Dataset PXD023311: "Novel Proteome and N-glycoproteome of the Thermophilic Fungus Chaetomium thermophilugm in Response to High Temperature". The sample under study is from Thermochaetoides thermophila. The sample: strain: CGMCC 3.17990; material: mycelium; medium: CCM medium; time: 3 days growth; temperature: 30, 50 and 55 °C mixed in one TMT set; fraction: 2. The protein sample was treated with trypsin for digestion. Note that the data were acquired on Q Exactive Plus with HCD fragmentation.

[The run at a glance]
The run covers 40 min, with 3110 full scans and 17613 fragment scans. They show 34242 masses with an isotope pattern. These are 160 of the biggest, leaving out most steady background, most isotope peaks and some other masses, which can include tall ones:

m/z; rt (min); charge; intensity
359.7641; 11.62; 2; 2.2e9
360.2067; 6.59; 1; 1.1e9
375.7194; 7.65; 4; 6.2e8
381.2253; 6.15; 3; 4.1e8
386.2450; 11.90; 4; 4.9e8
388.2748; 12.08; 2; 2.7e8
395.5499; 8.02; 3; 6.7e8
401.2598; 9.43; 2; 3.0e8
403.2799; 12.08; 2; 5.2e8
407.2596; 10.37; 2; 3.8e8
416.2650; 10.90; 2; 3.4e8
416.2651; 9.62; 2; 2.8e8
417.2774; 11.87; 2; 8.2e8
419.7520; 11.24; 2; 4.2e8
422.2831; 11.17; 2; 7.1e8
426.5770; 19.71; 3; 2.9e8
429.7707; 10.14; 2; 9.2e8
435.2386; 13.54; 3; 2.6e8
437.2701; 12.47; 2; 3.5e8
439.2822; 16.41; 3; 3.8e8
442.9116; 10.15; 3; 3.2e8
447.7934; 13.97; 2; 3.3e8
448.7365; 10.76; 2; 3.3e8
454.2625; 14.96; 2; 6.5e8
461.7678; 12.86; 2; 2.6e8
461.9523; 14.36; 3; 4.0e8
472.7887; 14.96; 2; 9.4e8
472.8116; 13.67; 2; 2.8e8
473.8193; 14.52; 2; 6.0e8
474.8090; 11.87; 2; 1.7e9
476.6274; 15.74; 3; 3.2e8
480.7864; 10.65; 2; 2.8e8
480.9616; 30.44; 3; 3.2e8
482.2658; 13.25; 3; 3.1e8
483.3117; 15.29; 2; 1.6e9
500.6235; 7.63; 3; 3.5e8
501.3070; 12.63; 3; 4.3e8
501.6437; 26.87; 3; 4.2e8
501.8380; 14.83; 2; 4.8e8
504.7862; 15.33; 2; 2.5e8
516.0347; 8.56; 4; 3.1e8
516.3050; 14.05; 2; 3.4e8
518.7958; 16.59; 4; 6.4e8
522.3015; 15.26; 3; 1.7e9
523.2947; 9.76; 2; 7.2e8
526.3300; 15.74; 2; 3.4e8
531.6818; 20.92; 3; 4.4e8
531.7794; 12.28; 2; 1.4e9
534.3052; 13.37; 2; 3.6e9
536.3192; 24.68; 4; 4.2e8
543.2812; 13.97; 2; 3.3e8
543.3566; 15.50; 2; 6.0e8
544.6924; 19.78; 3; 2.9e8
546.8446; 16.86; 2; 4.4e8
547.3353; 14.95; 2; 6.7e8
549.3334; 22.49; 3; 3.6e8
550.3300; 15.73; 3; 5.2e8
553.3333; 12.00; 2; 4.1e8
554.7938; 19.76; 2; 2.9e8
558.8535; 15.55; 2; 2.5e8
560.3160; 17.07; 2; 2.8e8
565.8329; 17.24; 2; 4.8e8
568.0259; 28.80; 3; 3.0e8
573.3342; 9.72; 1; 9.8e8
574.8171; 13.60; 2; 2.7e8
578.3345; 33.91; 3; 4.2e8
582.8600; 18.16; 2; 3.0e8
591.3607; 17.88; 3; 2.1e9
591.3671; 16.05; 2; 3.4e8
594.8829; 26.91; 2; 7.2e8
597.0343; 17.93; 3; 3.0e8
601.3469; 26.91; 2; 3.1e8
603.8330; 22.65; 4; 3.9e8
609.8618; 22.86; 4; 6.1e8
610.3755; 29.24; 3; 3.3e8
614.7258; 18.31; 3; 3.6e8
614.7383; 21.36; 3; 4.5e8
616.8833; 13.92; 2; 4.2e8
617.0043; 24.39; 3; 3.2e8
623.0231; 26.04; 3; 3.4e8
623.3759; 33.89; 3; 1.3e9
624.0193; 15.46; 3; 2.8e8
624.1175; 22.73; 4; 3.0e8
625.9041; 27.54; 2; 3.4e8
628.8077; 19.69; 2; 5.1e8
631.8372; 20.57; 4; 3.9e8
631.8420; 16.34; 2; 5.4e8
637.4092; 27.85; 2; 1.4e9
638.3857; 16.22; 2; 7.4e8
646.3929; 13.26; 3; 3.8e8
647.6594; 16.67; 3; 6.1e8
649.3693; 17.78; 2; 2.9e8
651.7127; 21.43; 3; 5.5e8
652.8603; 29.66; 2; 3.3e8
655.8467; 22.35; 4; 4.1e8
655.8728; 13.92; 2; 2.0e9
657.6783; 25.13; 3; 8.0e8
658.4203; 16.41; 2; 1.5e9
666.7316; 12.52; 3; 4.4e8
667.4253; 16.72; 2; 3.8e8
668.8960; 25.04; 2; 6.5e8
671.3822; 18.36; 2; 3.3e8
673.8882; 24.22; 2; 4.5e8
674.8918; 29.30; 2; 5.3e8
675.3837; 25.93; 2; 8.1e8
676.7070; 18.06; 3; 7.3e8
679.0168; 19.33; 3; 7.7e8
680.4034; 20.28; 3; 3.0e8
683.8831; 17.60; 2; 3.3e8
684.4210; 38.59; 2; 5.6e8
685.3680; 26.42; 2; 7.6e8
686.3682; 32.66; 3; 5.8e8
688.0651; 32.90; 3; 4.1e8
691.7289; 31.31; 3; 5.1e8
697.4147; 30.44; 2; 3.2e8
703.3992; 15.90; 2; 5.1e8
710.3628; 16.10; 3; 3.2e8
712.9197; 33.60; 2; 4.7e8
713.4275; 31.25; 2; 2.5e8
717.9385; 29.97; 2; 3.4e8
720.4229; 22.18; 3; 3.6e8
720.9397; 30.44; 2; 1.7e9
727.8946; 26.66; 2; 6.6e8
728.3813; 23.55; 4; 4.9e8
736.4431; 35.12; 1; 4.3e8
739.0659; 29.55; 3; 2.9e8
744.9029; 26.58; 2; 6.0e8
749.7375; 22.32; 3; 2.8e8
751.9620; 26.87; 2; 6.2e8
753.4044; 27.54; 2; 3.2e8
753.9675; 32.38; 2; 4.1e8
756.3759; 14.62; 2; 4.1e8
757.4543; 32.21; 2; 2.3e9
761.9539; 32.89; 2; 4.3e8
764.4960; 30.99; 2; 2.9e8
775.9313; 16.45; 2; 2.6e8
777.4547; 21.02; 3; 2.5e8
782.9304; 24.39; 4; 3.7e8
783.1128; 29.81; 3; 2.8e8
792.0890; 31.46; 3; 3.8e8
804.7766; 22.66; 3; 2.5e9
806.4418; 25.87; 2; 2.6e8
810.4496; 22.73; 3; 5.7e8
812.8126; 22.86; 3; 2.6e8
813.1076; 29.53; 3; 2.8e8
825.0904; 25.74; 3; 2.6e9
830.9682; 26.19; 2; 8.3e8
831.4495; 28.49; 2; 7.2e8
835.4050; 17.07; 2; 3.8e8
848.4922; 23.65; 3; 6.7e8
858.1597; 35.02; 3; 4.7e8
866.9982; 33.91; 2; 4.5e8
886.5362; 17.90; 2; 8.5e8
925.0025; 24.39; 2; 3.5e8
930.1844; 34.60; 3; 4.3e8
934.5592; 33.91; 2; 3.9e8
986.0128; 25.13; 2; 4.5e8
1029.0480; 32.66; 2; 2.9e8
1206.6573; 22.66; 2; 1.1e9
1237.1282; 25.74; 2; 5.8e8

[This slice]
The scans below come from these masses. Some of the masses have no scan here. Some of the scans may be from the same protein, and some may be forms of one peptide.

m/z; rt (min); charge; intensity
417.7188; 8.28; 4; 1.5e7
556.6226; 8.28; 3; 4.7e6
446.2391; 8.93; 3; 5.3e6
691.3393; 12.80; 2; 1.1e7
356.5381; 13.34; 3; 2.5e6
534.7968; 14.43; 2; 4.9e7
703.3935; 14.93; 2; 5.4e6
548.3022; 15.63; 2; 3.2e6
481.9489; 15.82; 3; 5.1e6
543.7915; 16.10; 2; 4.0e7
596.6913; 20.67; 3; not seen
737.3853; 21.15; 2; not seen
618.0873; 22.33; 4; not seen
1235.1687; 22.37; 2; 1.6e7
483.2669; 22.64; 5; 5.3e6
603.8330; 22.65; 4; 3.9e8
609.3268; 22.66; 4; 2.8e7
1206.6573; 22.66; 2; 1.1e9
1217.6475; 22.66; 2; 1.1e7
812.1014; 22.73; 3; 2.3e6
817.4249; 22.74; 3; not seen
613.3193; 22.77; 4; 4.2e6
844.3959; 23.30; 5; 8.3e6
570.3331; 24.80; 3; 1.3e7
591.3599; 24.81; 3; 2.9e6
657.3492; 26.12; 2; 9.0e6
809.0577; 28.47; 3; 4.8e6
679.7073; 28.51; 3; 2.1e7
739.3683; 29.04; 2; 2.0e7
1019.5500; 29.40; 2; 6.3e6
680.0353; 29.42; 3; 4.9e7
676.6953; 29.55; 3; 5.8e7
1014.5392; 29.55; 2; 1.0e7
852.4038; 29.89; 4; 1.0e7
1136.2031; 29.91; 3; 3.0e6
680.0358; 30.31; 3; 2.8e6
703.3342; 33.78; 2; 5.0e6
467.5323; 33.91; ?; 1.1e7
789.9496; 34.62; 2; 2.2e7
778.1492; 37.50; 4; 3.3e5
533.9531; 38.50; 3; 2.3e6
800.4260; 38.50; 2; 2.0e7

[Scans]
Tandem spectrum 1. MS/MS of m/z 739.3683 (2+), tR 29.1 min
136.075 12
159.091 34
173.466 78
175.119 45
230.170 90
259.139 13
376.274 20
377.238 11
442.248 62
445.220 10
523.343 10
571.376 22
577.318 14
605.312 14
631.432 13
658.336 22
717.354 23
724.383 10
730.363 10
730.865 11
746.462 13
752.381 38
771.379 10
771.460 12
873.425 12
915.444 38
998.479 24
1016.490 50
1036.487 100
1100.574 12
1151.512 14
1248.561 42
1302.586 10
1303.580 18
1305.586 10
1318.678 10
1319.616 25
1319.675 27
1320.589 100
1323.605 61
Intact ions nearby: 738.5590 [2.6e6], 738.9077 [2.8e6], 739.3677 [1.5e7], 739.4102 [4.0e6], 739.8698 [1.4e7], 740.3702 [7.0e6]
ID: (tmt)-PDYFYTWTR (almost certain)
From: Glucoamylase (CTHT_0002240, G0RZA2, Chaetomium thermophilum)
Fragment assignments: 136.075 imm(Y); 159.091 imm(W); 175.119 y1+; 230.170 intact tag; 259.139 y2-NH3+; 442.248 b2+; 445.220 y3-NH3+; 577.318 a3+; 605.312 b3+; 724.383 a4+; 730.363 parent-H2O++; 730.865 parent-H2O++ iso1; 752.381 b4+; 873.425 y6+; 915.444 b5+; 998.479 b6-H2O+; 1016.490 b6+; 1036.487 y7+; 1151.512 y8+

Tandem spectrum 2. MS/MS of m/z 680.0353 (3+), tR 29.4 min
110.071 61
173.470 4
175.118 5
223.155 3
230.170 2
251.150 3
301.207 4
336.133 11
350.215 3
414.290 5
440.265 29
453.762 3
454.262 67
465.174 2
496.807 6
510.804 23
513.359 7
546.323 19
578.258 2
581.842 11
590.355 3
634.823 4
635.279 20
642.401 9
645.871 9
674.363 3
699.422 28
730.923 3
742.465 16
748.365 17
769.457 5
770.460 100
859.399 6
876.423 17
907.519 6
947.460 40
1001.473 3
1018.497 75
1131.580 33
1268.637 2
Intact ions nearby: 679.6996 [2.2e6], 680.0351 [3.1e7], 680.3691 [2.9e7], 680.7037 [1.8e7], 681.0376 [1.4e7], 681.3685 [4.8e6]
ID: unidentified

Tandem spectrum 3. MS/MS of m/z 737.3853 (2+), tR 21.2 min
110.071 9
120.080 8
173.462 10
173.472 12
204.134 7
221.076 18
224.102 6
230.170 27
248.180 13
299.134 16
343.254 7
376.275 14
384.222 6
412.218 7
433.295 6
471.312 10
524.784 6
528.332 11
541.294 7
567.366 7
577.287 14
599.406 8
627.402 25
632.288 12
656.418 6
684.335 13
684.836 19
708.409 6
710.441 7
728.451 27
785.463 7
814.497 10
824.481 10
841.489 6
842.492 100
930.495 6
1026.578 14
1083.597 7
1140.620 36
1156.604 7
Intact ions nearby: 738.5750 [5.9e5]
ID: (tmt)-LQGVTNPSGGLSD (highly likely)
From: Glucoamylase (CTHT_0002240, G0RZA2, Chaetomium thermophilum)
Fragment assignments: 221.076 y2+; 230.170 intact tag; 299.134 int(NPS); 343.254 b1+; 412.218 int(VTNP); 471.312 b2+; 528.332 b3+; 599.406 a4+; 627.402 b4+; 632.288 y7+; 710.441 b5-H2O+; 728.451 b5+; 814.497 a6+; 824.481 b6-H2O+; 842.492 b6+; 1026.578 b8+; 1083.597 b9+; 1140.620 b10+

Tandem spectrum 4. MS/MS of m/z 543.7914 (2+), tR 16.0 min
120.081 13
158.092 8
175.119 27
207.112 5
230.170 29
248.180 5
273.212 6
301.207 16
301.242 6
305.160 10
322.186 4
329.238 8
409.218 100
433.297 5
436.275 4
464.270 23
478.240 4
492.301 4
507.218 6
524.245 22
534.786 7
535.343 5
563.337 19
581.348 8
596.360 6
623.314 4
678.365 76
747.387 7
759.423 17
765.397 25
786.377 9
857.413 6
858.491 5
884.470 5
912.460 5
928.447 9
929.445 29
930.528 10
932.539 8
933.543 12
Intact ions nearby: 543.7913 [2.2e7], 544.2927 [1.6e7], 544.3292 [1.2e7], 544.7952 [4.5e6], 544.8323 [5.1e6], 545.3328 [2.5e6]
ID: (tmt)-AYVDSFR (almost certain)
From: Glucoamylase (CTHT_0002240, G0RZA2, Chaetomium thermophilum)
Fragment assignments: 120.081 imm(F); 158.092 y1-NH3+; 175.119 y1+; 230.170 intact tag; 273.212 a1+; 301.207 b1+; 305.160 y2-NH3+; 322.186 y2+; 409.218 y3+; 436.275 a2+; 464.270 b2+; 507.218 y4-NH3+; 524.245 y4+; 534.786 parent-H2O++; 535.343 a3+; 563.337 b3+; 623.314 y5+; 678.365 b4+; 747.387 b5-H2O+; 765.397 b5+; 786.377 y6+; 884.470 a6+; 912.460 b6+

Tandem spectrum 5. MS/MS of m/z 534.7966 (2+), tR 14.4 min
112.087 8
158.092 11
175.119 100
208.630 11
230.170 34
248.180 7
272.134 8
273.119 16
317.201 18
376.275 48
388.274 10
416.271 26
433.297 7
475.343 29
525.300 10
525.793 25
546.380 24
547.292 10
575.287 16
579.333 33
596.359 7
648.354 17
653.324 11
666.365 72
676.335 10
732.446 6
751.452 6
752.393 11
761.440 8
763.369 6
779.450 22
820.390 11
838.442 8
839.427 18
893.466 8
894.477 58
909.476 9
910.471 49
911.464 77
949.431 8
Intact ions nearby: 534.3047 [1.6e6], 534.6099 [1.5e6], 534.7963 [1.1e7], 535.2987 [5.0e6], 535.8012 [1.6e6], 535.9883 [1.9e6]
ID: (tmt)-SVYSIN(deam)R (almost certain)
From: Glucoamylase (CTHT_0002240, G0RZA2, Chaetomium thermophilum)
Fragment assignments: 112.087 imm(R-NH3); 158.092 y1-NH3+; 175.119 y1+; 230.170 intact tag; 272.134 y2-H2O+; 273.119 y2-NH3+; 317.201 b1+; 388.274 a2+; 416.271 b2+; 525.793 parent-H2O++; 579.333 b3+; 648.354 b4-H2O+; 653.324 y5+; 666.365 b4+; 751.452 a5+; 752.393 y6+; 761.440 b5-H2O+; 779.450 b5+; 894.477 b6+

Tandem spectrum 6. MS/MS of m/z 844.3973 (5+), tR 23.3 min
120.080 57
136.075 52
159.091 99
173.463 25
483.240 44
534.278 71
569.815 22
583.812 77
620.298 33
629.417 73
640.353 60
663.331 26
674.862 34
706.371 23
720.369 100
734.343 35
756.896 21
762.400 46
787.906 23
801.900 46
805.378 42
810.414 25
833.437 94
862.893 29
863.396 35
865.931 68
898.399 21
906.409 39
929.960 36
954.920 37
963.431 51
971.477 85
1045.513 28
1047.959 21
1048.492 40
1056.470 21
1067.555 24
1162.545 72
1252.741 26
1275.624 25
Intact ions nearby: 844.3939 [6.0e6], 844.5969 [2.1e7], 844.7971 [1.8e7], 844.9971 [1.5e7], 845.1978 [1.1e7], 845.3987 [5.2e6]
ID: (tmt)-AC(cam)TTVAPHVLC(cam)YQQTFWNSN(deam)GNYINSNLNHGHNR (highly likely)
From: Glucoamylase (CTHT_0002240, G0RZA2, Chaetomium thermophilum)
Fragment assignments: 120.080 imm(F); 136.075 imm(Y); 159.091 imm(W); 483.240 y4+; 534.278 b8++; 583.812 b9++; 620.298 y5+; 640.353 b10++; 663.331 b4+; 720.369 b11++; 734.343 y6+; 762.400 b5+; 801.900 b12++; 805.378 y14++; 833.437 b6+; 862.893 y15++; 863.396 y15++ iso1; 865.931 b13++; 906.409 y16++; 929.960 b14++; 954.920 y17-NH3++; 963.431 y17++; 971.477 b15-H2O++; 1047.959 y18-NH3++; 1048.492 y9+; 1056.470 y18++; 1067.555 b8+; 1162.545 y10+; 1275.624 y11+

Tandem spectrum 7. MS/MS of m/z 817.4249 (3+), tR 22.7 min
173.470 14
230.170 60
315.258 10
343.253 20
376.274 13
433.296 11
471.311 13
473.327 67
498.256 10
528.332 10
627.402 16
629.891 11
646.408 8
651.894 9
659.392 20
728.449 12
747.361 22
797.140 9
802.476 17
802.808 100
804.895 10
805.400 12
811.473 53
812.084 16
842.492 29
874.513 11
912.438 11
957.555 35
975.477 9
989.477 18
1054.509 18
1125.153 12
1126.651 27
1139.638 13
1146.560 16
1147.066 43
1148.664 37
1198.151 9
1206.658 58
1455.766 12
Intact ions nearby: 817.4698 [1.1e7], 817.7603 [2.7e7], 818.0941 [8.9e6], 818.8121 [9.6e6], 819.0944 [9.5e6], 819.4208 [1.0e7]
Relative to scan 3, the neutral mass is about 976.50 Da heavier. Shared peaks include scan 3's b1+, b2+, b3+, b4+, b5+ and b6+.
ID: (tmt)-LQGVTNPSGGLSDGAGLGEPK(tmt) plus a calcium ion in place of two protons (+37.947 Da), site not determined (highly likely)
From: Glucoamylase (CTHT_0002240, G0RZA2, Chaetomium thermophilum)
Fragment assignments: 230.170 intact tag; 315.258 a1+; 343.253 b1+; 376.274 y1+; 471.311 b2+; 473.327 y2+; 528.332 b3+; 627.402 b4+; 659.392 y4+; 728.449 b5+; 747.361 y14-H2O++; 804.895 y15++; 805.400 y15++ iso1; 842.492 b6+; 912.438 y17++; 957.555 y8+; 1054.509 y20++

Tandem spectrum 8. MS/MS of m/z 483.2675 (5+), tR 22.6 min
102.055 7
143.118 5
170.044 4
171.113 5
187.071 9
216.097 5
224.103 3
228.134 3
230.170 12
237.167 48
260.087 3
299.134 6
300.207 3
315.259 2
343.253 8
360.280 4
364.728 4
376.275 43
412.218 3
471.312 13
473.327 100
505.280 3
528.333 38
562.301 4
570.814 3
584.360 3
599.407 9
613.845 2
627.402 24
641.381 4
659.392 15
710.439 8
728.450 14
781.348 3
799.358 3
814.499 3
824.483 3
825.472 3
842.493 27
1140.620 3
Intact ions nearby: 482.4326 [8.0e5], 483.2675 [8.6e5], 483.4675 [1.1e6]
Against scan 7, this peptide measures about 37.95 Da lighter. Recurring here: that scan's b2+, b3+, b4+, b5+, b6+, y1+, y2+ and y4+.
ID: (tmt)-LQGVTNPSGGLSDGAGLGEPK(tmt) (almost certain)
From: Glucoamylase (CTHT_0002240, G0RZA2, Chaetomium thermophilum)
Fragment assignments: 102.055 imm(E); 143.118 int(GL-CO); 171.113 int(GL); 187.071 int(GE); 216.097 int(TN); 228.134 int(GGL); 230.170 intact tag; 237.167 y2++; 260.087 int(SDG); 299.134 int(NPS); 315.259 a1+; 343.253 b1+; 376.275 y1+; 412.218 int(VTNP); 471.312 b2+; 473.327 y2+; 528.333 b3+; 584.360 y3-H2O+; 599.407 a4+; 627.402 b4+; 641.381 y4-H2O+; 659.392 y4+; 710.439 b5-H2O+; 728.450 b5+; 814.499 a6+; 824.483 b6-H2O+; 825.472 b6-NH3+; 842.493 b6+; 1140.620 b10+

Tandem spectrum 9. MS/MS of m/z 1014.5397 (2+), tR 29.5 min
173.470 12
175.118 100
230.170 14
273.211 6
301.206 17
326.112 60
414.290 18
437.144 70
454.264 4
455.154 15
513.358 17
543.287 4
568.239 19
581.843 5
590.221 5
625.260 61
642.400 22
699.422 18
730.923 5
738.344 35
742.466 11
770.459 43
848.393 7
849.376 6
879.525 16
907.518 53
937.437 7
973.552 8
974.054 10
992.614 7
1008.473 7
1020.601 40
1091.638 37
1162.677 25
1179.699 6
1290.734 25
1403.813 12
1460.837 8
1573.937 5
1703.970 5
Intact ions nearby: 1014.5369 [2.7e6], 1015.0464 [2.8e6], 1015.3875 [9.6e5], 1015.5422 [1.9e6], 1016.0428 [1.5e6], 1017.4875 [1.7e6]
ID: (tmt)-ALVEGAHLAAQLGLEC(triox)R (highly likely)
From: Glucoamylase (CTHT_0002240, G0RZA2, Chaetomium thermophilum)
Fragment assignments: 175.118 y1+; 230.170 intact tag; 273.211 a1+; 301.206 b1+; 326.112 y2+; 414.290 b2+; 437.144 y3-H2O+; 455.154 y3+; 513.358 b3+; 568.239 y4+; 581.843 b10++; 625.260 y5+; 642.400 b4+; 699.422 b5+; 730.923 b13++; 738.344 y6+; 742.466 a6+; 770.459 b6+; 848.393 y7-H2O+; 849.376 y7-NH3+; 879.525 a7+; 907.518 b7+; 937.437 y8+; 1008.473 y9+; 1020.601 b8+; 1091.638 b9+; 1162.677 b10+; 1290.734 b11+; 1403.813 b12+; 1460.837 b13+

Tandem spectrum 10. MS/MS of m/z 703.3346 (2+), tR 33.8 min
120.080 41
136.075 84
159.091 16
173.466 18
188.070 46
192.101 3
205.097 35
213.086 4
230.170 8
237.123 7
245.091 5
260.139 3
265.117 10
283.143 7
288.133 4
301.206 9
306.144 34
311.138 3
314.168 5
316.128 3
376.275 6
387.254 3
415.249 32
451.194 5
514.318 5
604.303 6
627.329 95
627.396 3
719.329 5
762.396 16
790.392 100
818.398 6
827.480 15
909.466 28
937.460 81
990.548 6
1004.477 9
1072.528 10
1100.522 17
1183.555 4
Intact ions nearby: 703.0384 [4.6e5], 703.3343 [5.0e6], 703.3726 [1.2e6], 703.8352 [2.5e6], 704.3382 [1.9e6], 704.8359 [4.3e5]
ID: (tmt)-ANPDYFYTW (almost certain)
From: Glucoamylase (CTHT_0002240, G0RZA2, Chaetomium thermophilum)
Fragment assignments: 120.080 imm(F); 136.075 imm(Y); 159.091 imm(W); 205.097 y1+; 213.086 int(PD); 230.170 intact tag; 237.123 int(YT-CO); 265.117 int(YT); 283.143 int(YF-CO); 288.133 y2-H2O+; 301.206 b1+; 306.144 y2+; 311.138 int(YF); 387.254 a2+; 415.249 b2+; 451.194 y3-H2O+; 627.329 b4+; 762.396 a5+; 790.392 b5+; 909.466 a6+; 937.460 b6+; 1072.528 a7+; 1100.522 b7+; 1183.555 b8-H2O+

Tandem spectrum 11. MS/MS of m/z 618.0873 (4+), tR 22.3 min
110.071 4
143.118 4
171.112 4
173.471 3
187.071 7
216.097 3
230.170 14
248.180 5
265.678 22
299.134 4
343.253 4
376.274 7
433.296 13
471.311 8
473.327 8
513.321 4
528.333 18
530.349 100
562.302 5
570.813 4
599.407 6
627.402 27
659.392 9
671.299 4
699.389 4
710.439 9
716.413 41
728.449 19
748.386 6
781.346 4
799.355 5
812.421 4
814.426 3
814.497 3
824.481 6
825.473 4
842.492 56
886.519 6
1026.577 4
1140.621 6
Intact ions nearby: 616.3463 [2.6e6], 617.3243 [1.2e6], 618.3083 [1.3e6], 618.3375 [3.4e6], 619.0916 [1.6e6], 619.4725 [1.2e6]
ID: unidentified

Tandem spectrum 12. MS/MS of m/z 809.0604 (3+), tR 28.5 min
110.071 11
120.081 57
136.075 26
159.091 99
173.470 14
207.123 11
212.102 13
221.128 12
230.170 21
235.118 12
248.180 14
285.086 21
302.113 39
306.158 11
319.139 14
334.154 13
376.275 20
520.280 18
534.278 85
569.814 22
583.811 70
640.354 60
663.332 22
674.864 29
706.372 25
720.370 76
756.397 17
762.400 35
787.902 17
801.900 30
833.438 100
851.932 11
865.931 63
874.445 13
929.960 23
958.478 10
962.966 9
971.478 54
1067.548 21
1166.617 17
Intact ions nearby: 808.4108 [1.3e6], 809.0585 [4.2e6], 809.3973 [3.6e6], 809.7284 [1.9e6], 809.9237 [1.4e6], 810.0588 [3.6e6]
Against scan 6, this peptide measures about 1792.79 Da lighter. Recurring here: scan 6's b8+, b8++, b9++, b10++, b11++, b12++, b13++ and b14++.
ID: (tmt)-AC(cam)TTVAPHVLC(cam)YQQTFWN (almost certain)
From: Glucoamylase (CTHT_0002240, G0RZA2, Chaetomium thermophilum)
Fragment assignments: 110.071 imm(H); 120.081 imm(F); 136.075 imm(Y); 159.091 imm(W); 207.123 int(PH-CO); 230.170 intact tag; 235.118 int(PH); 302.113 y2-NH3+; 306.158 int(FW-CO); 319.139 y2+; 334.154 int(FW); 534.278 b8++; 583.811 b9++; 640.354 b10++; 663.332 b4+; 720.370 b11++; 762.400 b5+; 801.900 b12++; 833.438 b6+; 865.931 b13++; 929.960 b14++; 971.478 b15-H2O++; 1067.548 b8+; 1166.617 b9+

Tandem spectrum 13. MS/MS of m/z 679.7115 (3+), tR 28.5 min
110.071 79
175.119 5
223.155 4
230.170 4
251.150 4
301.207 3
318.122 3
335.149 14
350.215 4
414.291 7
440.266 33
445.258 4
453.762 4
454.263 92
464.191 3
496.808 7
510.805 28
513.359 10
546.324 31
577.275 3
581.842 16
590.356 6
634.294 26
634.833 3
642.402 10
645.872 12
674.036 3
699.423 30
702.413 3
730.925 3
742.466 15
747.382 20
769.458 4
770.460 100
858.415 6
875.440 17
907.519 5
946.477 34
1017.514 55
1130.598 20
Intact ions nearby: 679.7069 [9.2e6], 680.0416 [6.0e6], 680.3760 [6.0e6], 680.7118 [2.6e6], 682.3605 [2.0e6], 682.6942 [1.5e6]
Against scan 9, this peptide measures about 9.05 Da heavier. The peaks in common include that scan's b3+, b4+, b5+, b6+, b7+, b10++, b13++ and y1+. Shifted by that mass: that scan's y3+ to 464.191, y4+ to 577.275, y5+ to 634.294, y6+ to 747.382, y8+ to 946.477.
ID: (tmt)-ALVEGAHLAAQLGLEC(cam)R (highly likely)
From: Glucoamylase (CTHT_0002240, G0RZA2, Chaetomium thermophilum)
Fragment assignments: 110.071 imm(H); 175.119 y1+; 223.155 int(HL-CO); 230.170 intact tag; 251.150 int(HL); 301.207 b1+; 318.122 y2-NH3+; 335.149 y2+; 414.291 b2+; 445.258 b7-H2O++; 454.263 b7++; 464.191 y3+; 510.805 b8++; 513.359 b3+; 546.324 b9++; 577.275 y4+; 581.842 b10++; 634.294 y5+; 642.402 b4+; 645.872 b11++; 674.036 parent-NH3+++; 699.423 b5+; 702.413 b12++; 730.925 b13++; 742.466 a6+; 747.382 y6+; 770.460 b6+; 858.415 y7-NH3+; 875.440 y7+; 907.519 b7+; 946.477 y8+; 1017.514 y9+; 1130.598 y10+

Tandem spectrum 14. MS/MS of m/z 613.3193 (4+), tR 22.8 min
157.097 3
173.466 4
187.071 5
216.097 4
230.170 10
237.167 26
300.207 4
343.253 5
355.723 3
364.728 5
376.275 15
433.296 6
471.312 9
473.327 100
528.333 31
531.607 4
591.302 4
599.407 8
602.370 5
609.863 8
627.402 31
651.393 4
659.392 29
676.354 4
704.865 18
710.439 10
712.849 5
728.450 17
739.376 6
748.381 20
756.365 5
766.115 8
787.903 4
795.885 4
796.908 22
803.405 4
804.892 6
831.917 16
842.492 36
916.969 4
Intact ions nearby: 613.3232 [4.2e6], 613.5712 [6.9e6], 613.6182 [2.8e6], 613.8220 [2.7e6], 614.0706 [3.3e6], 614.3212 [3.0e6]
Same neutral mass as scan 7, at another charge and at about the same time. Shared peaks include scan 7's b3+, b4+, b5+, b6+, y1+, y2+, y4+ and y15++.
ID: (tmt)-LQGVTNPSGGLSDGAGLGEPK(tmt) with a calcium ion in place of two protons (+37.947 Da); the site is not settled (highly likely)
From: Glucoamylase (CTHT_0002240, G0RZA2, Chaetomium thermophilum)
Fragment assignments: 157.097 int(GV); 187.071 int(GE); 216.097 int(TN); 230.170 intact tag; 237.167 y2++; 343.253 b1+; 376.275 y1+; 471.312 b2+; 473.327 y2+; 528.333 b3+; 599.407 a4+; 602.370 y3+; 627.402 b4+; 659.392 y4+; 710.439 b5-H2O+; 712.849 y13++; 728.450 b5+; 756.365 y14++; 795.885 y15-H2O++; 804.892 y15++; 842.492 b6+

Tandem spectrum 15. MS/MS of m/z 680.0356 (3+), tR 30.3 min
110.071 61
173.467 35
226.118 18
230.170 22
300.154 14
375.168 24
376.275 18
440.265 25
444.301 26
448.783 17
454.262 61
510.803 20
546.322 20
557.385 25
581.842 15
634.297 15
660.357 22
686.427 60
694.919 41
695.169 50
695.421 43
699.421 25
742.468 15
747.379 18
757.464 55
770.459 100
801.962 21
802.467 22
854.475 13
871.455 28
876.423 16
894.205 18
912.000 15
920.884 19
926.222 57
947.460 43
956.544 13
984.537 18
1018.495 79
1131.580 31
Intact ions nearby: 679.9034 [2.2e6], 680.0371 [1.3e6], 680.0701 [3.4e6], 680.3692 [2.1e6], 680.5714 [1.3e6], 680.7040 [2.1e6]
Against scan 13, the neutral mass is about 0.97 Da heavier. Recurring here: that scan's b5+, b6+, b7++, b8++, b9++, b10++, y5+ and y6+. Moved by the same mass: that scan's y7+ to 876.423, y8+ to 947.460, y9+ to 1018.495, y10+ to 1131.580.
ID: (tmt)-ALVEGAHLAAQ(deam)LGLEC(cam)R (almost certain)
From: Glucoamylase (CTHT_0002240, G0RZA2, Chaetomium thermophilum)
Fragment assignments: 110.071 imm(H); 230.170 intact tag; 300.154 int(Q(deam)LG); 454.262 b7++; 510.803 b8++; 546.322 b9++; 581.842 b10++; 634.297 y5+; 699.421 b5+; 742.468 a6+; 747.379 y6+; 770.459 b6+; 876.423 y7+; 947.460 y8+; 1018.495 y9+; 1131.580 y10+

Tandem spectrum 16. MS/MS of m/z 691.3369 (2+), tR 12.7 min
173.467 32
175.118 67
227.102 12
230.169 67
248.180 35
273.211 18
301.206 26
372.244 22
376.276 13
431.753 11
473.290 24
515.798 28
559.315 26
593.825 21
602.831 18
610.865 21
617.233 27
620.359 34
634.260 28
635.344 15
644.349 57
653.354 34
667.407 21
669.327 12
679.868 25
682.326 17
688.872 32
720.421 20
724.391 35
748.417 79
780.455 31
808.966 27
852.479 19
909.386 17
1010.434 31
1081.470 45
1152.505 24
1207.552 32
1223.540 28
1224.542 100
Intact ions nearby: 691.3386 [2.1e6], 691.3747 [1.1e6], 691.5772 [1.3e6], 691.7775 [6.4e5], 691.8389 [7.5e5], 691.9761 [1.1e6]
ID: (tmt)-AATFQPC(cam)SDR (almost certain)
From: Glucoamylase (CTHT_0002240, G0RZA2, Chaetomium thermophilum)
Fragment assignments: 175.118 y1+; 230.169 intact tag; 273.211 a1+; 301.206 b1+; 372.244 b2+; 473.290 b3+; 617.233 y5-NH3+; 620.359 b4+; 634.260 y5+; 682.326 parent-H2O++; 720.421 a5+; 748.417 b5+; 909.386 y7+; 1010.434 y8+; 1081.470 y9+; 1207.552 b9+

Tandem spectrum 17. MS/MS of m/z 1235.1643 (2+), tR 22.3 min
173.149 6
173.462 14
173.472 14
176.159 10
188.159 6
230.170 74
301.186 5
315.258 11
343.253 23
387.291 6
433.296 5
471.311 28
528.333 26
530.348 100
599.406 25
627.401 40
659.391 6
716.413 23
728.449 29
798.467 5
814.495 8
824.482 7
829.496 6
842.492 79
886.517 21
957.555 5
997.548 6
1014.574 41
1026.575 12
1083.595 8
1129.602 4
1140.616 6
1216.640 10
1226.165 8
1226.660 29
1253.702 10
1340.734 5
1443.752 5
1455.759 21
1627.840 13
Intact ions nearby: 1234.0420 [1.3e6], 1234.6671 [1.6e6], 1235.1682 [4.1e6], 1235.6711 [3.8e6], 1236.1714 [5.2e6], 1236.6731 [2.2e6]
ID: none found

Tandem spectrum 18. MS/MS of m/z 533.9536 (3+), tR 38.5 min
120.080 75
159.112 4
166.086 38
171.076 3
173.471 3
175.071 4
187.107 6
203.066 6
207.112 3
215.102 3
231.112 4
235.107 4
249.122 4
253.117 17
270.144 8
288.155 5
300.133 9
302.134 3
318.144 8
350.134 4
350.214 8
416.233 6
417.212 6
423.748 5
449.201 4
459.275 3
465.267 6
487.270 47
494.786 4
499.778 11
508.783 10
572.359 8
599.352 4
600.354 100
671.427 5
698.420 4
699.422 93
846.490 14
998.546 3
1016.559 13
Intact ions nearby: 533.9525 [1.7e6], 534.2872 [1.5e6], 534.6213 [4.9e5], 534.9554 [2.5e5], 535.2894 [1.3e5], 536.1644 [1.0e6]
ID: (tmt)-DAALVFTSVVDSF (almost certain)
From: Glucoamylase (CTHT_0002240, G0RZA2, Chaetomium thermophilum)
Fragment assignments: 120.080 imm(F); 159.112 int(SV-CO); 166.086 y1+; 175.071 int(DS-CO); 187.107 int(SV); 203.066 int(DS); 215.102 int(VD); 231.112 int(FT-H2O); 235.107 y2-H2O+; 249.122 int(FT); 253.117 y2+; 270.144 int(TSV-H2O); 288.155 int(TSV); 302.134 int(VDS); 350.134 y3-H2O+; 416.233 b2+; 449.201 y4-H2O+; 459.275 a3+; 487.270 b3+; 572.359 a4+; 600.354 b4+; 671.427 a5+; 699.422 b5+; 846.490 b6+; 1016.559 b8-H2O+

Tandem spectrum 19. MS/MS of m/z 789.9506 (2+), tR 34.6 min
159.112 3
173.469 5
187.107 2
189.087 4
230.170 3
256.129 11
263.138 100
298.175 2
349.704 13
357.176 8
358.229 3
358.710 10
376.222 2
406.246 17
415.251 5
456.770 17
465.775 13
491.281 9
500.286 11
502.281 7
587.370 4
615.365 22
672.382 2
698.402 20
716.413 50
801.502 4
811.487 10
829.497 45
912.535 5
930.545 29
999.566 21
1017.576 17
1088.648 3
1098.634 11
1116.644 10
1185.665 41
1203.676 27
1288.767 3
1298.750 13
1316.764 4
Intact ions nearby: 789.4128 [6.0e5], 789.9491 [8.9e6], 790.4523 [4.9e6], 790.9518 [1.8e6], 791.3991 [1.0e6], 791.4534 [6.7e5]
ID: (tmt)-QGSITITSVSLPF (almost certain)
From: Glucoamylase (CTHT_0002240, G0RZA2, Chaetomium thermophilum)
Fragment assignments: 159.112 int(SV-CO); 187.107 int(SV); 189.087 int(TS); 230.170 intact tag; 263.138 y2+; 298.175 int(SLP); 358.229 b1+; 376.222 y3+; 415.251 b2+; 502.281 b3+; 587.370 a4+; 615.365 b4+; 698.402 b5-H2O+; 716.413 b5+; 801.502 a6+; 811.487 b6-H2O+; 829.497 b6+; 912.535 b7-H2O+; 930.545 b7+; 999.566 b8-H2O+; 1017.576 b8+; 1088.648 a9+; 1098.634 b9-H2O+; 1116.644 b9+; 1185.665 b10-H2O+; 1203.676 b10+; 1288.767 a11+; 1298.750 b11-H2O+; 1316.764 b11+

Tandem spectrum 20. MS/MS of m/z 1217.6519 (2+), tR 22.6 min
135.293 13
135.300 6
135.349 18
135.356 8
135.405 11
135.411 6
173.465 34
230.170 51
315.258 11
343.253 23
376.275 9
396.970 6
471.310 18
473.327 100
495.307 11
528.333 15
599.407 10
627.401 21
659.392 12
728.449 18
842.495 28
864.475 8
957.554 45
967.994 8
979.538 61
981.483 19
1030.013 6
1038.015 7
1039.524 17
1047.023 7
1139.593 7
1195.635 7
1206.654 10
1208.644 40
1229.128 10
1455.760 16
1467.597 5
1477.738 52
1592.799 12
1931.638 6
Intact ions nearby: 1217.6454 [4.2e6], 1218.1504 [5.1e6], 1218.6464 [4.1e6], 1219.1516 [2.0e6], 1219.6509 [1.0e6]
Compared with scan 8, the neutral mass is about 21.99 Da heavier. Recurring here: that scan's b2+, b3+, b4+, b5+, b6+, y1+, y2+ and y4+.
ID: (tmt)-LQGVTNPSGGLSDGAGLGEPK(tmt) with a sodium ion in place of a proton (+21.982 Da); the site is not settled (highly likely)
From: Glucoamylase (CTHT_0002240, G0RZA2, Chaetomium thermophilum)
Fragment assignments: 230.170 intact tag; 315.258 a1+; 343.253 b1+; 376.275 y1+; 471.310 b2+; 473.327 y2+; 528.333 b3+; 599.407 a4+; 627.401 b4+; 659.392 y4+; 728.449 b5+; 842.495 b6+; 957.554 y8+; 1038.015 y20-NH3++; 1208.644 parent-H2O++; 1477.738 b13+; 1592.799 y15+

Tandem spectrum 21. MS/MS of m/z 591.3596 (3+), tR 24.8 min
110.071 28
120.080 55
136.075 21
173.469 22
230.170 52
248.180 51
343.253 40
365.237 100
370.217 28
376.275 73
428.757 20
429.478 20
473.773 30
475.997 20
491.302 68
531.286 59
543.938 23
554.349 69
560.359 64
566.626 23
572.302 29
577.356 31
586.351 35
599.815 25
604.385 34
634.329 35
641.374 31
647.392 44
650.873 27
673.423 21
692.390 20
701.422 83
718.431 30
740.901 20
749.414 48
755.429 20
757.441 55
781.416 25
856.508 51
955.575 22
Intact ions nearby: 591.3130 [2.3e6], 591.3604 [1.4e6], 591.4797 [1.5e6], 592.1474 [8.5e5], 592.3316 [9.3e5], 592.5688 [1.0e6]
ID: (tmt)-VAGAATGVVVASPSK(tmt) (almost certain)
From: Glucoamylase (CTHT_0002240, G0RZA2, Chaetomium thermophilum)
Fragment assignments: 230.170 intact tag; 376.275 y1+; 560.359 y3+; 647.392 y4+; 718.431 y5+; 757.441 b7+; 856.508 b8+; 955.575 b9+

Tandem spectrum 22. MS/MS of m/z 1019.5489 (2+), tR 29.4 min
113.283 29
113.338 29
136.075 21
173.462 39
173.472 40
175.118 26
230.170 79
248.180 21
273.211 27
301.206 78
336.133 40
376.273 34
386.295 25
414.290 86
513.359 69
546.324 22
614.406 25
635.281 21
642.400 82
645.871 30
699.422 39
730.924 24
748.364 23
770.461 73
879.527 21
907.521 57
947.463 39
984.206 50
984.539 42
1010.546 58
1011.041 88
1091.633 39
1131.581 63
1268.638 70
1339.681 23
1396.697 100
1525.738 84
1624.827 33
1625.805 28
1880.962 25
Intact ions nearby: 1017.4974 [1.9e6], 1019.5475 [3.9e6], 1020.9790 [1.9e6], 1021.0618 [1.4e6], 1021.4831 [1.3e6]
ID: unknown

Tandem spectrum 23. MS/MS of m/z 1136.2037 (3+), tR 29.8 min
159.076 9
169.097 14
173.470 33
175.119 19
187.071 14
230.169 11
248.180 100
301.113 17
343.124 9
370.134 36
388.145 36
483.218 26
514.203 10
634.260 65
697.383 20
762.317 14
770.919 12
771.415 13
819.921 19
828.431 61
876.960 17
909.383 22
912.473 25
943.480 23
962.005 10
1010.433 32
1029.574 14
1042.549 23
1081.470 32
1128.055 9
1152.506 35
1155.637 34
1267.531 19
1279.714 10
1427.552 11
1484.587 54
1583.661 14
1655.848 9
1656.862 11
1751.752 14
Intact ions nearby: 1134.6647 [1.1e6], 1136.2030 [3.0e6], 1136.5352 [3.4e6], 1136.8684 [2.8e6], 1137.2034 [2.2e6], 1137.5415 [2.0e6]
Against scan 16, the neutral mass is about 2024.93 Da heavier. Shared peaks include scan 16's y1+, y5+, y7+, y8+ and y9+.
ID: (tmt)-DANSILVSIHNFDPAVGC(cam)DAATFQPC(cam)SDR (almost certain)
From: Glucoamylase (CTHT_0002240, G0RZA2, Chaetomium thermophilum)
Fragment assignments: 159.076 int(DA-CO); 169.097 int(PA); 175.119 y1+; 187.071 int(DA); 230.169 intact tag; 514.203 int(HNFD); 634.260 y5+; 697.383 b11++; 762.317 y6+; 770.919 b12++; 771.415 b12++ iso1; 819.921 b13-NH3++; 828.431 b13++; 876.960 b14++; 909.383 y7+; 912.473 b15++; 962.005 b16++; 1010.433 y8+; 1029.574 b8+; 1081.470 y9+; 1128.055 b19++; 1152.506 y10+; 1267.531 y11+; 1279.714 b10+; 1427.552 y12+; 1484.587 y13+; 1583.661 y14+; 1655.848 b13+; 1656.862 b13+ iso1; 1751.752 y16+

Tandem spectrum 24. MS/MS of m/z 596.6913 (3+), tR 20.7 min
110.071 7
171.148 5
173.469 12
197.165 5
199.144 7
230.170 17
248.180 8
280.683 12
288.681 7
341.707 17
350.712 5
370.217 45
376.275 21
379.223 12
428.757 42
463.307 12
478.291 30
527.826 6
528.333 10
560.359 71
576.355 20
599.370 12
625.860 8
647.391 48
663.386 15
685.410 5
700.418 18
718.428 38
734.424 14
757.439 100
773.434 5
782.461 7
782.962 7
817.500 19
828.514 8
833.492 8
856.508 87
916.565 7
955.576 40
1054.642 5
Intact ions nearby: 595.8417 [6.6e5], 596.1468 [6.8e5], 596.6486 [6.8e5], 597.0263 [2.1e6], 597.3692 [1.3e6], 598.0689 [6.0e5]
Against scan 21, the neutral mass is about 16.00 Da heavier. The peaks in common include scan 21's b7+, b8+, b9+ and y1+. Shifted by that mass: scan 21's y3+ to 576.355, y4+ to 663.386, y5+ to 734.424.
ID: (tmt)-VAGAATGVVVASP(ox)SK(tmt) (about even)
From: Glucoamylase (CTHT_0002240, G0RZA2, Chaetomium thermophilum), if the peptide is right
Fragment assignments: 171.148 int(VV-CO); 199.144 int(VV); 230.170 intact tag; 288.681 y3++; 376.275 y1+; 463.307 y2+; 528.333 b4+; 576.355 y3+; 599.370 b5+; 663.386 y4+; 700.418 b6+; 734.424 y5+; 757.439 b7+; 828.514 a8+; 833.492 y6+; 856.508 b8+; 955.576 b9+; 1054.642 b10+

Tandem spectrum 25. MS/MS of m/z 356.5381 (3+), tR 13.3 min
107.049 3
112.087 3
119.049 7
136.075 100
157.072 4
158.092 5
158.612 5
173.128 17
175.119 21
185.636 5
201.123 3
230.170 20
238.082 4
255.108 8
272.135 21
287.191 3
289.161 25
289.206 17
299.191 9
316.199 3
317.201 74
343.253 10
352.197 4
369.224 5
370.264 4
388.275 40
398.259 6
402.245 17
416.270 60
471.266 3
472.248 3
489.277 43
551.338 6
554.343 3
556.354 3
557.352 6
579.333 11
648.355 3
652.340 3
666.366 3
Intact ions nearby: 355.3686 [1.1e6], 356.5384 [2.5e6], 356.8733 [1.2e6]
Relative to scan 5, the neutral mass is about 0.99 Da lighter. The peaks in common include scan 5's b1+, b2+, b3+, b4+ and y1+. Moved by the same mass: that scan's y5+ to 652.340.
ID: (tmt)-SVYSINR (almost certain)
From: Glucoamylase (CTHT_0002240, G0RZA2, Chaetomium thermophilum)
Fragment assignments: 112.087 imm(R-NH3); 136.075 imm(Y); 158.092 y1-NH3+; 173.128 int(SI-CO); 175.119 y1+; 201.123 int(SI); 230.170 intact tag; 272.135 y2-NH3+; 289.161 y2+; 289.206 a1+; 317.201 b1+; 388.275 a2+; 398.259 b2-H2O+; 402.245 y3+; 416.270 b2+; 471.266 y4-H2O+; 472.248 y4-NH3+; 489.277 y4+; 551.338 a3+; 579.333 b3+; 648.355 b4-H2O+; 652.340 y5+; 666.366 b4+

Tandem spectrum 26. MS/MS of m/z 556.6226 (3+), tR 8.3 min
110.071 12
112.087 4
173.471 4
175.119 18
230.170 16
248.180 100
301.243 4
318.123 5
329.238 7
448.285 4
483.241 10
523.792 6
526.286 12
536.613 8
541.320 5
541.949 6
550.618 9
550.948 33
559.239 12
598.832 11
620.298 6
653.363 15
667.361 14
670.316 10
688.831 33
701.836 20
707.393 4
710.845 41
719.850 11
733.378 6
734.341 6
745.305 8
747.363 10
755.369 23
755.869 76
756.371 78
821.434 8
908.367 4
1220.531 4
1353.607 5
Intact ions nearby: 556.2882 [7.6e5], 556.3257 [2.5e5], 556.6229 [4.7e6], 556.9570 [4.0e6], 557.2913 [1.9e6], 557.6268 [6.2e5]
Against scan 6, this peptide measures about 2550.10 Da lighter. Shared peaks include that scan's y4+, y5+ and y6+.
ID: (tmt)-YINSNLNHGHNR (highly likely)
From: Glucoamylase (CTHT_0002240, G0RZA2, Chaetomium thermophilum)
Fragment assignments: 110.071 imm(H); 112.087 imm(R-NH3); 175.119 y1+; 230.170 intact tag; 483.241 y4+; 550.618 parent-H2O+++; 550.948 parent-NH3+++; 620.298 y5+; 707.393 b4+; 734.341 y6+; 747.363 b11++; 821.434 b5+

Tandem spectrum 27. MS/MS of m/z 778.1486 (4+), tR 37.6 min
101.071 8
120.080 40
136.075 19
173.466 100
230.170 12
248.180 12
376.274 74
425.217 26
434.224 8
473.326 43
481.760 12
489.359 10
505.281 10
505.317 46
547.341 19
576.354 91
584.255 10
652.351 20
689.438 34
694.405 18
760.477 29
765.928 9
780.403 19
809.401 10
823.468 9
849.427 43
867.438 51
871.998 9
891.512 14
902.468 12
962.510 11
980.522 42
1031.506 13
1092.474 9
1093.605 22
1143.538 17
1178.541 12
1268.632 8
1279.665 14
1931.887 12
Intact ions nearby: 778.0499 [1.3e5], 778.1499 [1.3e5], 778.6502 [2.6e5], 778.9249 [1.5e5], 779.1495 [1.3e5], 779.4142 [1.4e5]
ID: (tmt)-SSTFQSIIDAVQTYADDFMAIAEK(tmt) (almost certain)
From: Glucoamylase (CTHT_0002240, G0RZA2, Chaetomium thermophilum)
Fragment assignments: 101.071 imm(Q); 120.080 imm(F); 136.075 imm(Y); 230.170 intact tag; 376.274 y1+; 505.281 b3+; 505.317 y2+; 576.354 y3+; 652.351 b4+; 689.438 y4+; 760.477 y5+; 780.403 b5+; 849.427 b6-H2O+; 867.438 b6+; 891.512 y6+; 962.510 b7-H2O+; 980.522 b7+; 1093.605 b8+; 1268.632 y9+; 1279.665 b10+

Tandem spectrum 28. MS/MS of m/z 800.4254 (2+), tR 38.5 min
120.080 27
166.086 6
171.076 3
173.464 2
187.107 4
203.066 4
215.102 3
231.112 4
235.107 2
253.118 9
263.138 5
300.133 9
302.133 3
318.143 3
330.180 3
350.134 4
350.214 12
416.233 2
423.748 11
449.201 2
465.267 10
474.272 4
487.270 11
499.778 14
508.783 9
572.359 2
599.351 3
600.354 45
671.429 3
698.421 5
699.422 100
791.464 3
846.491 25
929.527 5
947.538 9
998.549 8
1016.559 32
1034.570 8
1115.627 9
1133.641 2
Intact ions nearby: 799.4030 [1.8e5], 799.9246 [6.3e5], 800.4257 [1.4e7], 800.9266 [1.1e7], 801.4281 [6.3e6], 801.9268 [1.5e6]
The same neutral mass as scan 18, at another charge and at about the same time. Shared peaks include scan 18's b2+, b3+, b4+, b5+, b6+, y1+ and y2+.
ID: (tmt)-DAALVFTSVVDSF (almost certain)
From: Glucoamylase (CTHT_0002240, G0RZA2, Chaetomium thermophilum)
Fragment assignments: 120.080 imm(F); 166.086 y1+; 187.107 int(SV); 203.066 int(DS); 215.102 int(VD); 235.107 y2-H2O+; 253.118 y2+; 302.133 int(VDS); 350.134 y3-H2O+; 416.233 b2+; 449.201 y4-H2O+; 487.270 b3+; 572.359 a4+; 600.354 b4+; 671.429 a5+; 699.422 b5+; 846.491 b6+; 929.527 b7-H2O+; 947.538 b7+; 1016.559 b8-H2O+; 1034.570 b8+; 1115.627 b9-H2O+; 1133.641 b9+

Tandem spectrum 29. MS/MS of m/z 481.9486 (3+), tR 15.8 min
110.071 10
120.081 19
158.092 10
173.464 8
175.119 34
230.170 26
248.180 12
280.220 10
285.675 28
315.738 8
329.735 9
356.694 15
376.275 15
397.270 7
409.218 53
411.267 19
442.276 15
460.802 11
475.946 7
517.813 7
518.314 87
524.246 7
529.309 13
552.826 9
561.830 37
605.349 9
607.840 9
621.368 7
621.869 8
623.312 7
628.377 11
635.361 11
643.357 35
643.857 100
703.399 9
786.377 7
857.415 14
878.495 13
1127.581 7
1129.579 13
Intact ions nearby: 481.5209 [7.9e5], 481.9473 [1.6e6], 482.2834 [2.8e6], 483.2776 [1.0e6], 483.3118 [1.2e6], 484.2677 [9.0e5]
Compared with scan 4, this peptide measures about 357.26 Da heavier. Recurring here: that scan's y1+, y3+, y4+, y5+ and y6+.
ID: (tmt)-K(tmt)AYVDSFR (almost certain)
From: Glucoamylase (CTHT_0002240, G0RZA2, Chaetomium thermophilum)
Fragment assignments: 120.081 imm(F); 158.092 y1-NH3+; 175.119 y1+; 230.170 intact tag; 329.735 b2++; 409.218 y3+; 411.267 b3++; 460.802 b4++; 475.946 parent-H2O+++; 518.314 b5++; 524.246 y4+; 552.826 b6-H2O++; 561.830 b6++; 623.312 y5+; 635.361 b7++; 786.377 y6+; 857.415 y7+

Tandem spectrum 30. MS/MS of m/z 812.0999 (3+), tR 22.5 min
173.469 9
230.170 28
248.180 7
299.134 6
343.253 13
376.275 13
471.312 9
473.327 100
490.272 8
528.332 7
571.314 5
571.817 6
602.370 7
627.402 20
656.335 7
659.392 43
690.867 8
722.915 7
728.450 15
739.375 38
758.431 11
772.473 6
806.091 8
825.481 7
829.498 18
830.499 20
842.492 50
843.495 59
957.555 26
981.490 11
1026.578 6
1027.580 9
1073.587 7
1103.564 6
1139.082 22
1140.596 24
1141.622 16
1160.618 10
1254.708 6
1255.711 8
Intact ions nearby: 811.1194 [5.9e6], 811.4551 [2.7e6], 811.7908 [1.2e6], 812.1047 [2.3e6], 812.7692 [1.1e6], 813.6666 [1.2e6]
The same neutral mass as scan 20, in a different charge state and at about the same time. Recurring here: that scan's b3+, b4+, b5+, b6+, y1+, y2+, y4+ and y8+.
ID: (tmt)-LQGVTNPSGGLSDGAGLGEPK(tmt) + a sodium ion in place of a proton (+21.982 Da) (site open) (highly likely)
From: Glucoamylase (CTHT_0002240, G0RZA2, Chaetomium thermophilum)
Fragment assignments: 230.170 intact tag; 299.134 int(NPS); 343.253 b1+; 376.275 y1+; 471.312 b2+; 473.327 y2+; 528.332 b3+; 602.370 y3+; 627.402 b4+; 659.392 y4+; 728.450 b5+; 739.375 y14-H2O++; 772.473 y5+; 806.091 parent-H2O+++; 829.498 y6+; 842.492 b6+; 957.555 y8+; 1026.578 b8+

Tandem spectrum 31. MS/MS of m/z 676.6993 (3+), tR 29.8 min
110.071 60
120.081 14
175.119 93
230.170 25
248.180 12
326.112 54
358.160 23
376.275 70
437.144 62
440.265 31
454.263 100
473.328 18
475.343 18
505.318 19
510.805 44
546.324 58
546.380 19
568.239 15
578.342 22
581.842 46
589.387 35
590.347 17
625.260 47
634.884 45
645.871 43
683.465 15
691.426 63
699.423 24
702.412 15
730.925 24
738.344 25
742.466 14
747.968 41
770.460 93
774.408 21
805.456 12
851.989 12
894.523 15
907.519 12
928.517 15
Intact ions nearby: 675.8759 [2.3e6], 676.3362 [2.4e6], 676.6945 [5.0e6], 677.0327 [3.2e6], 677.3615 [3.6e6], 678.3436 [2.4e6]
The same neutral mass as scan 9, in a different charge state and at about the same time. Shared peaks include scan 9's b7+, b10++, b13++, y1+, y2+, y4+, y5+ and y6+.
ID: (tmt)-ALVEGAHLAAQLGLEC(triox)R (highly likely)
From: Glucoamylase (CTHT_0002240, G0RZA2, Chaetomium thermophilum)
Fragment assignments: 110.071 imm(H); 175.119 y1+; 230.170 intact tag; 326.112 y2+; 437.144 y3-H2O+; 454.263 b7++; 510.805 b8++; 546.324 b9++; 568.239 y4+; 581.842 b10++; 625.260 y5+; 645.871 b11++; 699.423 b5+; 702.412 b12++; 730.925 b13++; 738.344 y6+; 742.466 a6+; 770.460 b6+; 851.989 b15++; 907.519 b7+

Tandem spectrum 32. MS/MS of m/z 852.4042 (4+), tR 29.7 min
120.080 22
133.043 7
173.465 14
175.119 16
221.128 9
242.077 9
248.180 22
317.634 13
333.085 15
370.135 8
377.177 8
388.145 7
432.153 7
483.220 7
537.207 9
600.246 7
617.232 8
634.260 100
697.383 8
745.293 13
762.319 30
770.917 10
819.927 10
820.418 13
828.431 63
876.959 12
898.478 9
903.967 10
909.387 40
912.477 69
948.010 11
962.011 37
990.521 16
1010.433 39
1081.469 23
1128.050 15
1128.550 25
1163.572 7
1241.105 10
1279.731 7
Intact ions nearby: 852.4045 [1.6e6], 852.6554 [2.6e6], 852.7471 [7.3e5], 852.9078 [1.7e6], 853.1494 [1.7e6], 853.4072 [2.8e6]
Same neutral mass as scan 23, in a different charge state and at about the same time. Shared peaks include scan 23's b16++, b19++, y1+, y5+, y6+, y7+, y8+ and y9+.
ID: (tmt)-DANSILVSIHNFDPAVGC(cam)DAATFQPC(cam)SDR (almost certain)
From: Glucoamylase (CTHT_0002240, G0RZA2, Chaetomium thermophilum)
Fragment assignments: 120.080 imm(F); 133.043 imm(C(cam)); 175.119 y1+; 317.634 y5++; 333.085 int(GC(cam)D); 377.177 y3+; 432.153 int(VGC(cam)D); 537.207 y4+; 600.246 int(PAVGC(cam)D); 617.232 y5-NH3+; 634.260 y5+; 697.383 b11++; 745.293 y6-NH3+; 762.319 y6+; 770.917 b12++; 828.431 b13++; 876.959 b14++; 903.967 b15-NH3++; 909.387 y7+; 912.477 b15++; 962.011 b16++; 990.521 b17++; 1010.433 y8+; 1081.469 y9+; 1128.050 b19++; 1128.550 b19++ iso1; 1163.572 b20++; 1241.105 b22-NH3++

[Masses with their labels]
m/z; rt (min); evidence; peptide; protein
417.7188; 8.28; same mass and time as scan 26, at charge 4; (tmt)-YINSNLNHGHNR; Glucoamylase (G0RZA2)
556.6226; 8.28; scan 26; (tmt)-YINSNLNHGHNR; Glucoamylase (G0RZA2)
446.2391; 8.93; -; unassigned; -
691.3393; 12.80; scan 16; (tmt)-AATFQPC(cam)SDR; Glucoamylase (G0RZA2)
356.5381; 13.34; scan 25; (tmt)-SVYSINR; Glucoamylase (G0RZA2)
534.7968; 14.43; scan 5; (tmt)-SVYSIN(deam)R; Glucoamylase (G0RZA2)
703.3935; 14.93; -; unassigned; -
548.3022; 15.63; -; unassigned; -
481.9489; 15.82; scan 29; (tmt)-K(tmt)AYVDSFR; Glucoamylase (G0RZA2)
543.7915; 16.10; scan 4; (tmt)-AYVDSFR; Glucoamylase (G0RZA2)
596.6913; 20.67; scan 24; (tmt)-VAGAATGVVVASP(ox)SK(tmt) (uncertain); Glucoamylase (G0RZA2), if the peptide is right
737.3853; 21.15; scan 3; (tmt)-LQGVTNPSGGLSD; Glucoamylase (G0RZA2)
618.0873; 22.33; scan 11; unassigned; -
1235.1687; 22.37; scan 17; unassigned; -
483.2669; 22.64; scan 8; (tmt)-LQGVTNPSGGLSDGAGLGEPK(tmt); Glucoamylase (G0RZA2)
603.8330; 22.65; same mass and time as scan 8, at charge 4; (tmt)-LQGVTNPSGGLSDGAGLGEPK(tmt); Glucoamylase (G0RZA2)
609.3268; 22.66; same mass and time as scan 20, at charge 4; (tmt)-LQGVTNPSGGLSDGAGLGEPK(tmt) with a sodium ion in place of a proton (+21.982 Da); the site is not settled; Glucoamylase (G0RZA2)
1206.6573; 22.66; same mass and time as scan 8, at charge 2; (tmt)-LQGVTNPSGGLSDGAGLGEPK(tmt); Glucoamylase (G0RZA2)
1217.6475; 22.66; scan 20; (tmt)-LQGVTNPSGGLSDGAGLGEPK(tmt) with a sodium ion in place of a proton (+21.982 Da); the site is not settled; Glucoamylase (G0RZA2)
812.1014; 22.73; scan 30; (tmt)-LQGVTNPSGGLSDGAGLGEPK(tmt), carrying a sodium ion in place of a proton (+21.982 Da) at an undetermined site; Glucoamylase (G0RZA2)
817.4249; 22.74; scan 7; (tmt)-LQGVTNPSGGLSDGAGLGEPK(tmt) plus a calcium ion in place of two protons (+37.947 Da), site not determined; Glucoamylase (G0RZA2)
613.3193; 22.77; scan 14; (tmt)-LQGVTNPSGGLSDGAGLGEPK(tmt) with a calcium ion in place of two protons (+37.947 Da); the site is not settled; Glucoamylase (G0RZA2)
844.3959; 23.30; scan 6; (tmt)-AC(cam)TTVAPHVLC(cam)YQQTFWNSN(deam)GNYINSNLNHGHNR; Glucoamylase (G0RZA2)
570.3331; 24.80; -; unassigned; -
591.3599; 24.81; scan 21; (tmt)-VAGAATGVVVASPSK(tmt); Glucoamylase (G0RZA2)
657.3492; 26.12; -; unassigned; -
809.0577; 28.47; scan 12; (tmt)-AC(cam)TTVAPHVLC(cam)YQQTFWN; Glucoamylase (G0RZA2)
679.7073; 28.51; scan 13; (tmt)-ALVEGAHLAAQLGLEC(cam)R; Glucoamylase (G0RZA2)
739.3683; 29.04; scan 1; (tmt)-PDYFYTWTR; Glucoamylase (G0RZA2)
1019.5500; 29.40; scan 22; unassigned; -
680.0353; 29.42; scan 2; unassigned; -
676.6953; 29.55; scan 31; (tmt)-ALVEGAHLAAQLGLEC(triox)R; Glucoamylase (G0RZA2)
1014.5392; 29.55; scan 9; (tmt)-ALVEGAHLAAQLGLEC(triox)R; Glucoamylase (G0RZA2)
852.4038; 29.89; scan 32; (tmt)-DANSILVSIHNFDPAVGC(cam)DAATFQPC(cam)SDR; Glucoamylase (G0RZA2)
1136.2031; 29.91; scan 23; (tmt)-DANSILVSIHNFDPAVGC(cam)DAATFQPC(cam)SDR; Glucoamylase (G0RZA2)
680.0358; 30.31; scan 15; (tmt)-ALVEGAHLAAQ(deam)LGLEC(cam)R; Glucoamylase (G0RZA2)
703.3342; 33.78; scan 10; (tmt)-ANPDYFYTW; Glucoamylase (G0RZA2)
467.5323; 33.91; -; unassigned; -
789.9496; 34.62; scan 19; (tmt)-QGSITITSVSLPF; Glucoamylase (G0RZA2)
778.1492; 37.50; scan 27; (tmt)-SSTFQSIIDAVQTYADDFMAIAEK(tmt); Glucoamylase (G0RZA2)
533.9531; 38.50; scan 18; (tmt)-DAALVFTSVVDSF; Glucoamylase (G0RZA2)
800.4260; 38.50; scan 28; (tmt)-DAALVFTSVVDSF; Glucoamylase (G0RZA2)

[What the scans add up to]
- Scans 1, 3, 4, 5, 6, 7, 8, 9, 10, 12, 13, 14, 15, 16, 18, 19, 20, 21, 23, 25, 26, 27, 28, 29, 30, 31 and 32: 17 peptides of Glucoamylase (CTHT_0002240, G0RZA2, Chaetomium thermophilum). These scans cover residues 95-133, 155-175, 262-312, 316-344, 350-364, 409-421 and 438-461 of its 667 residues. Scan 24 may belong here too.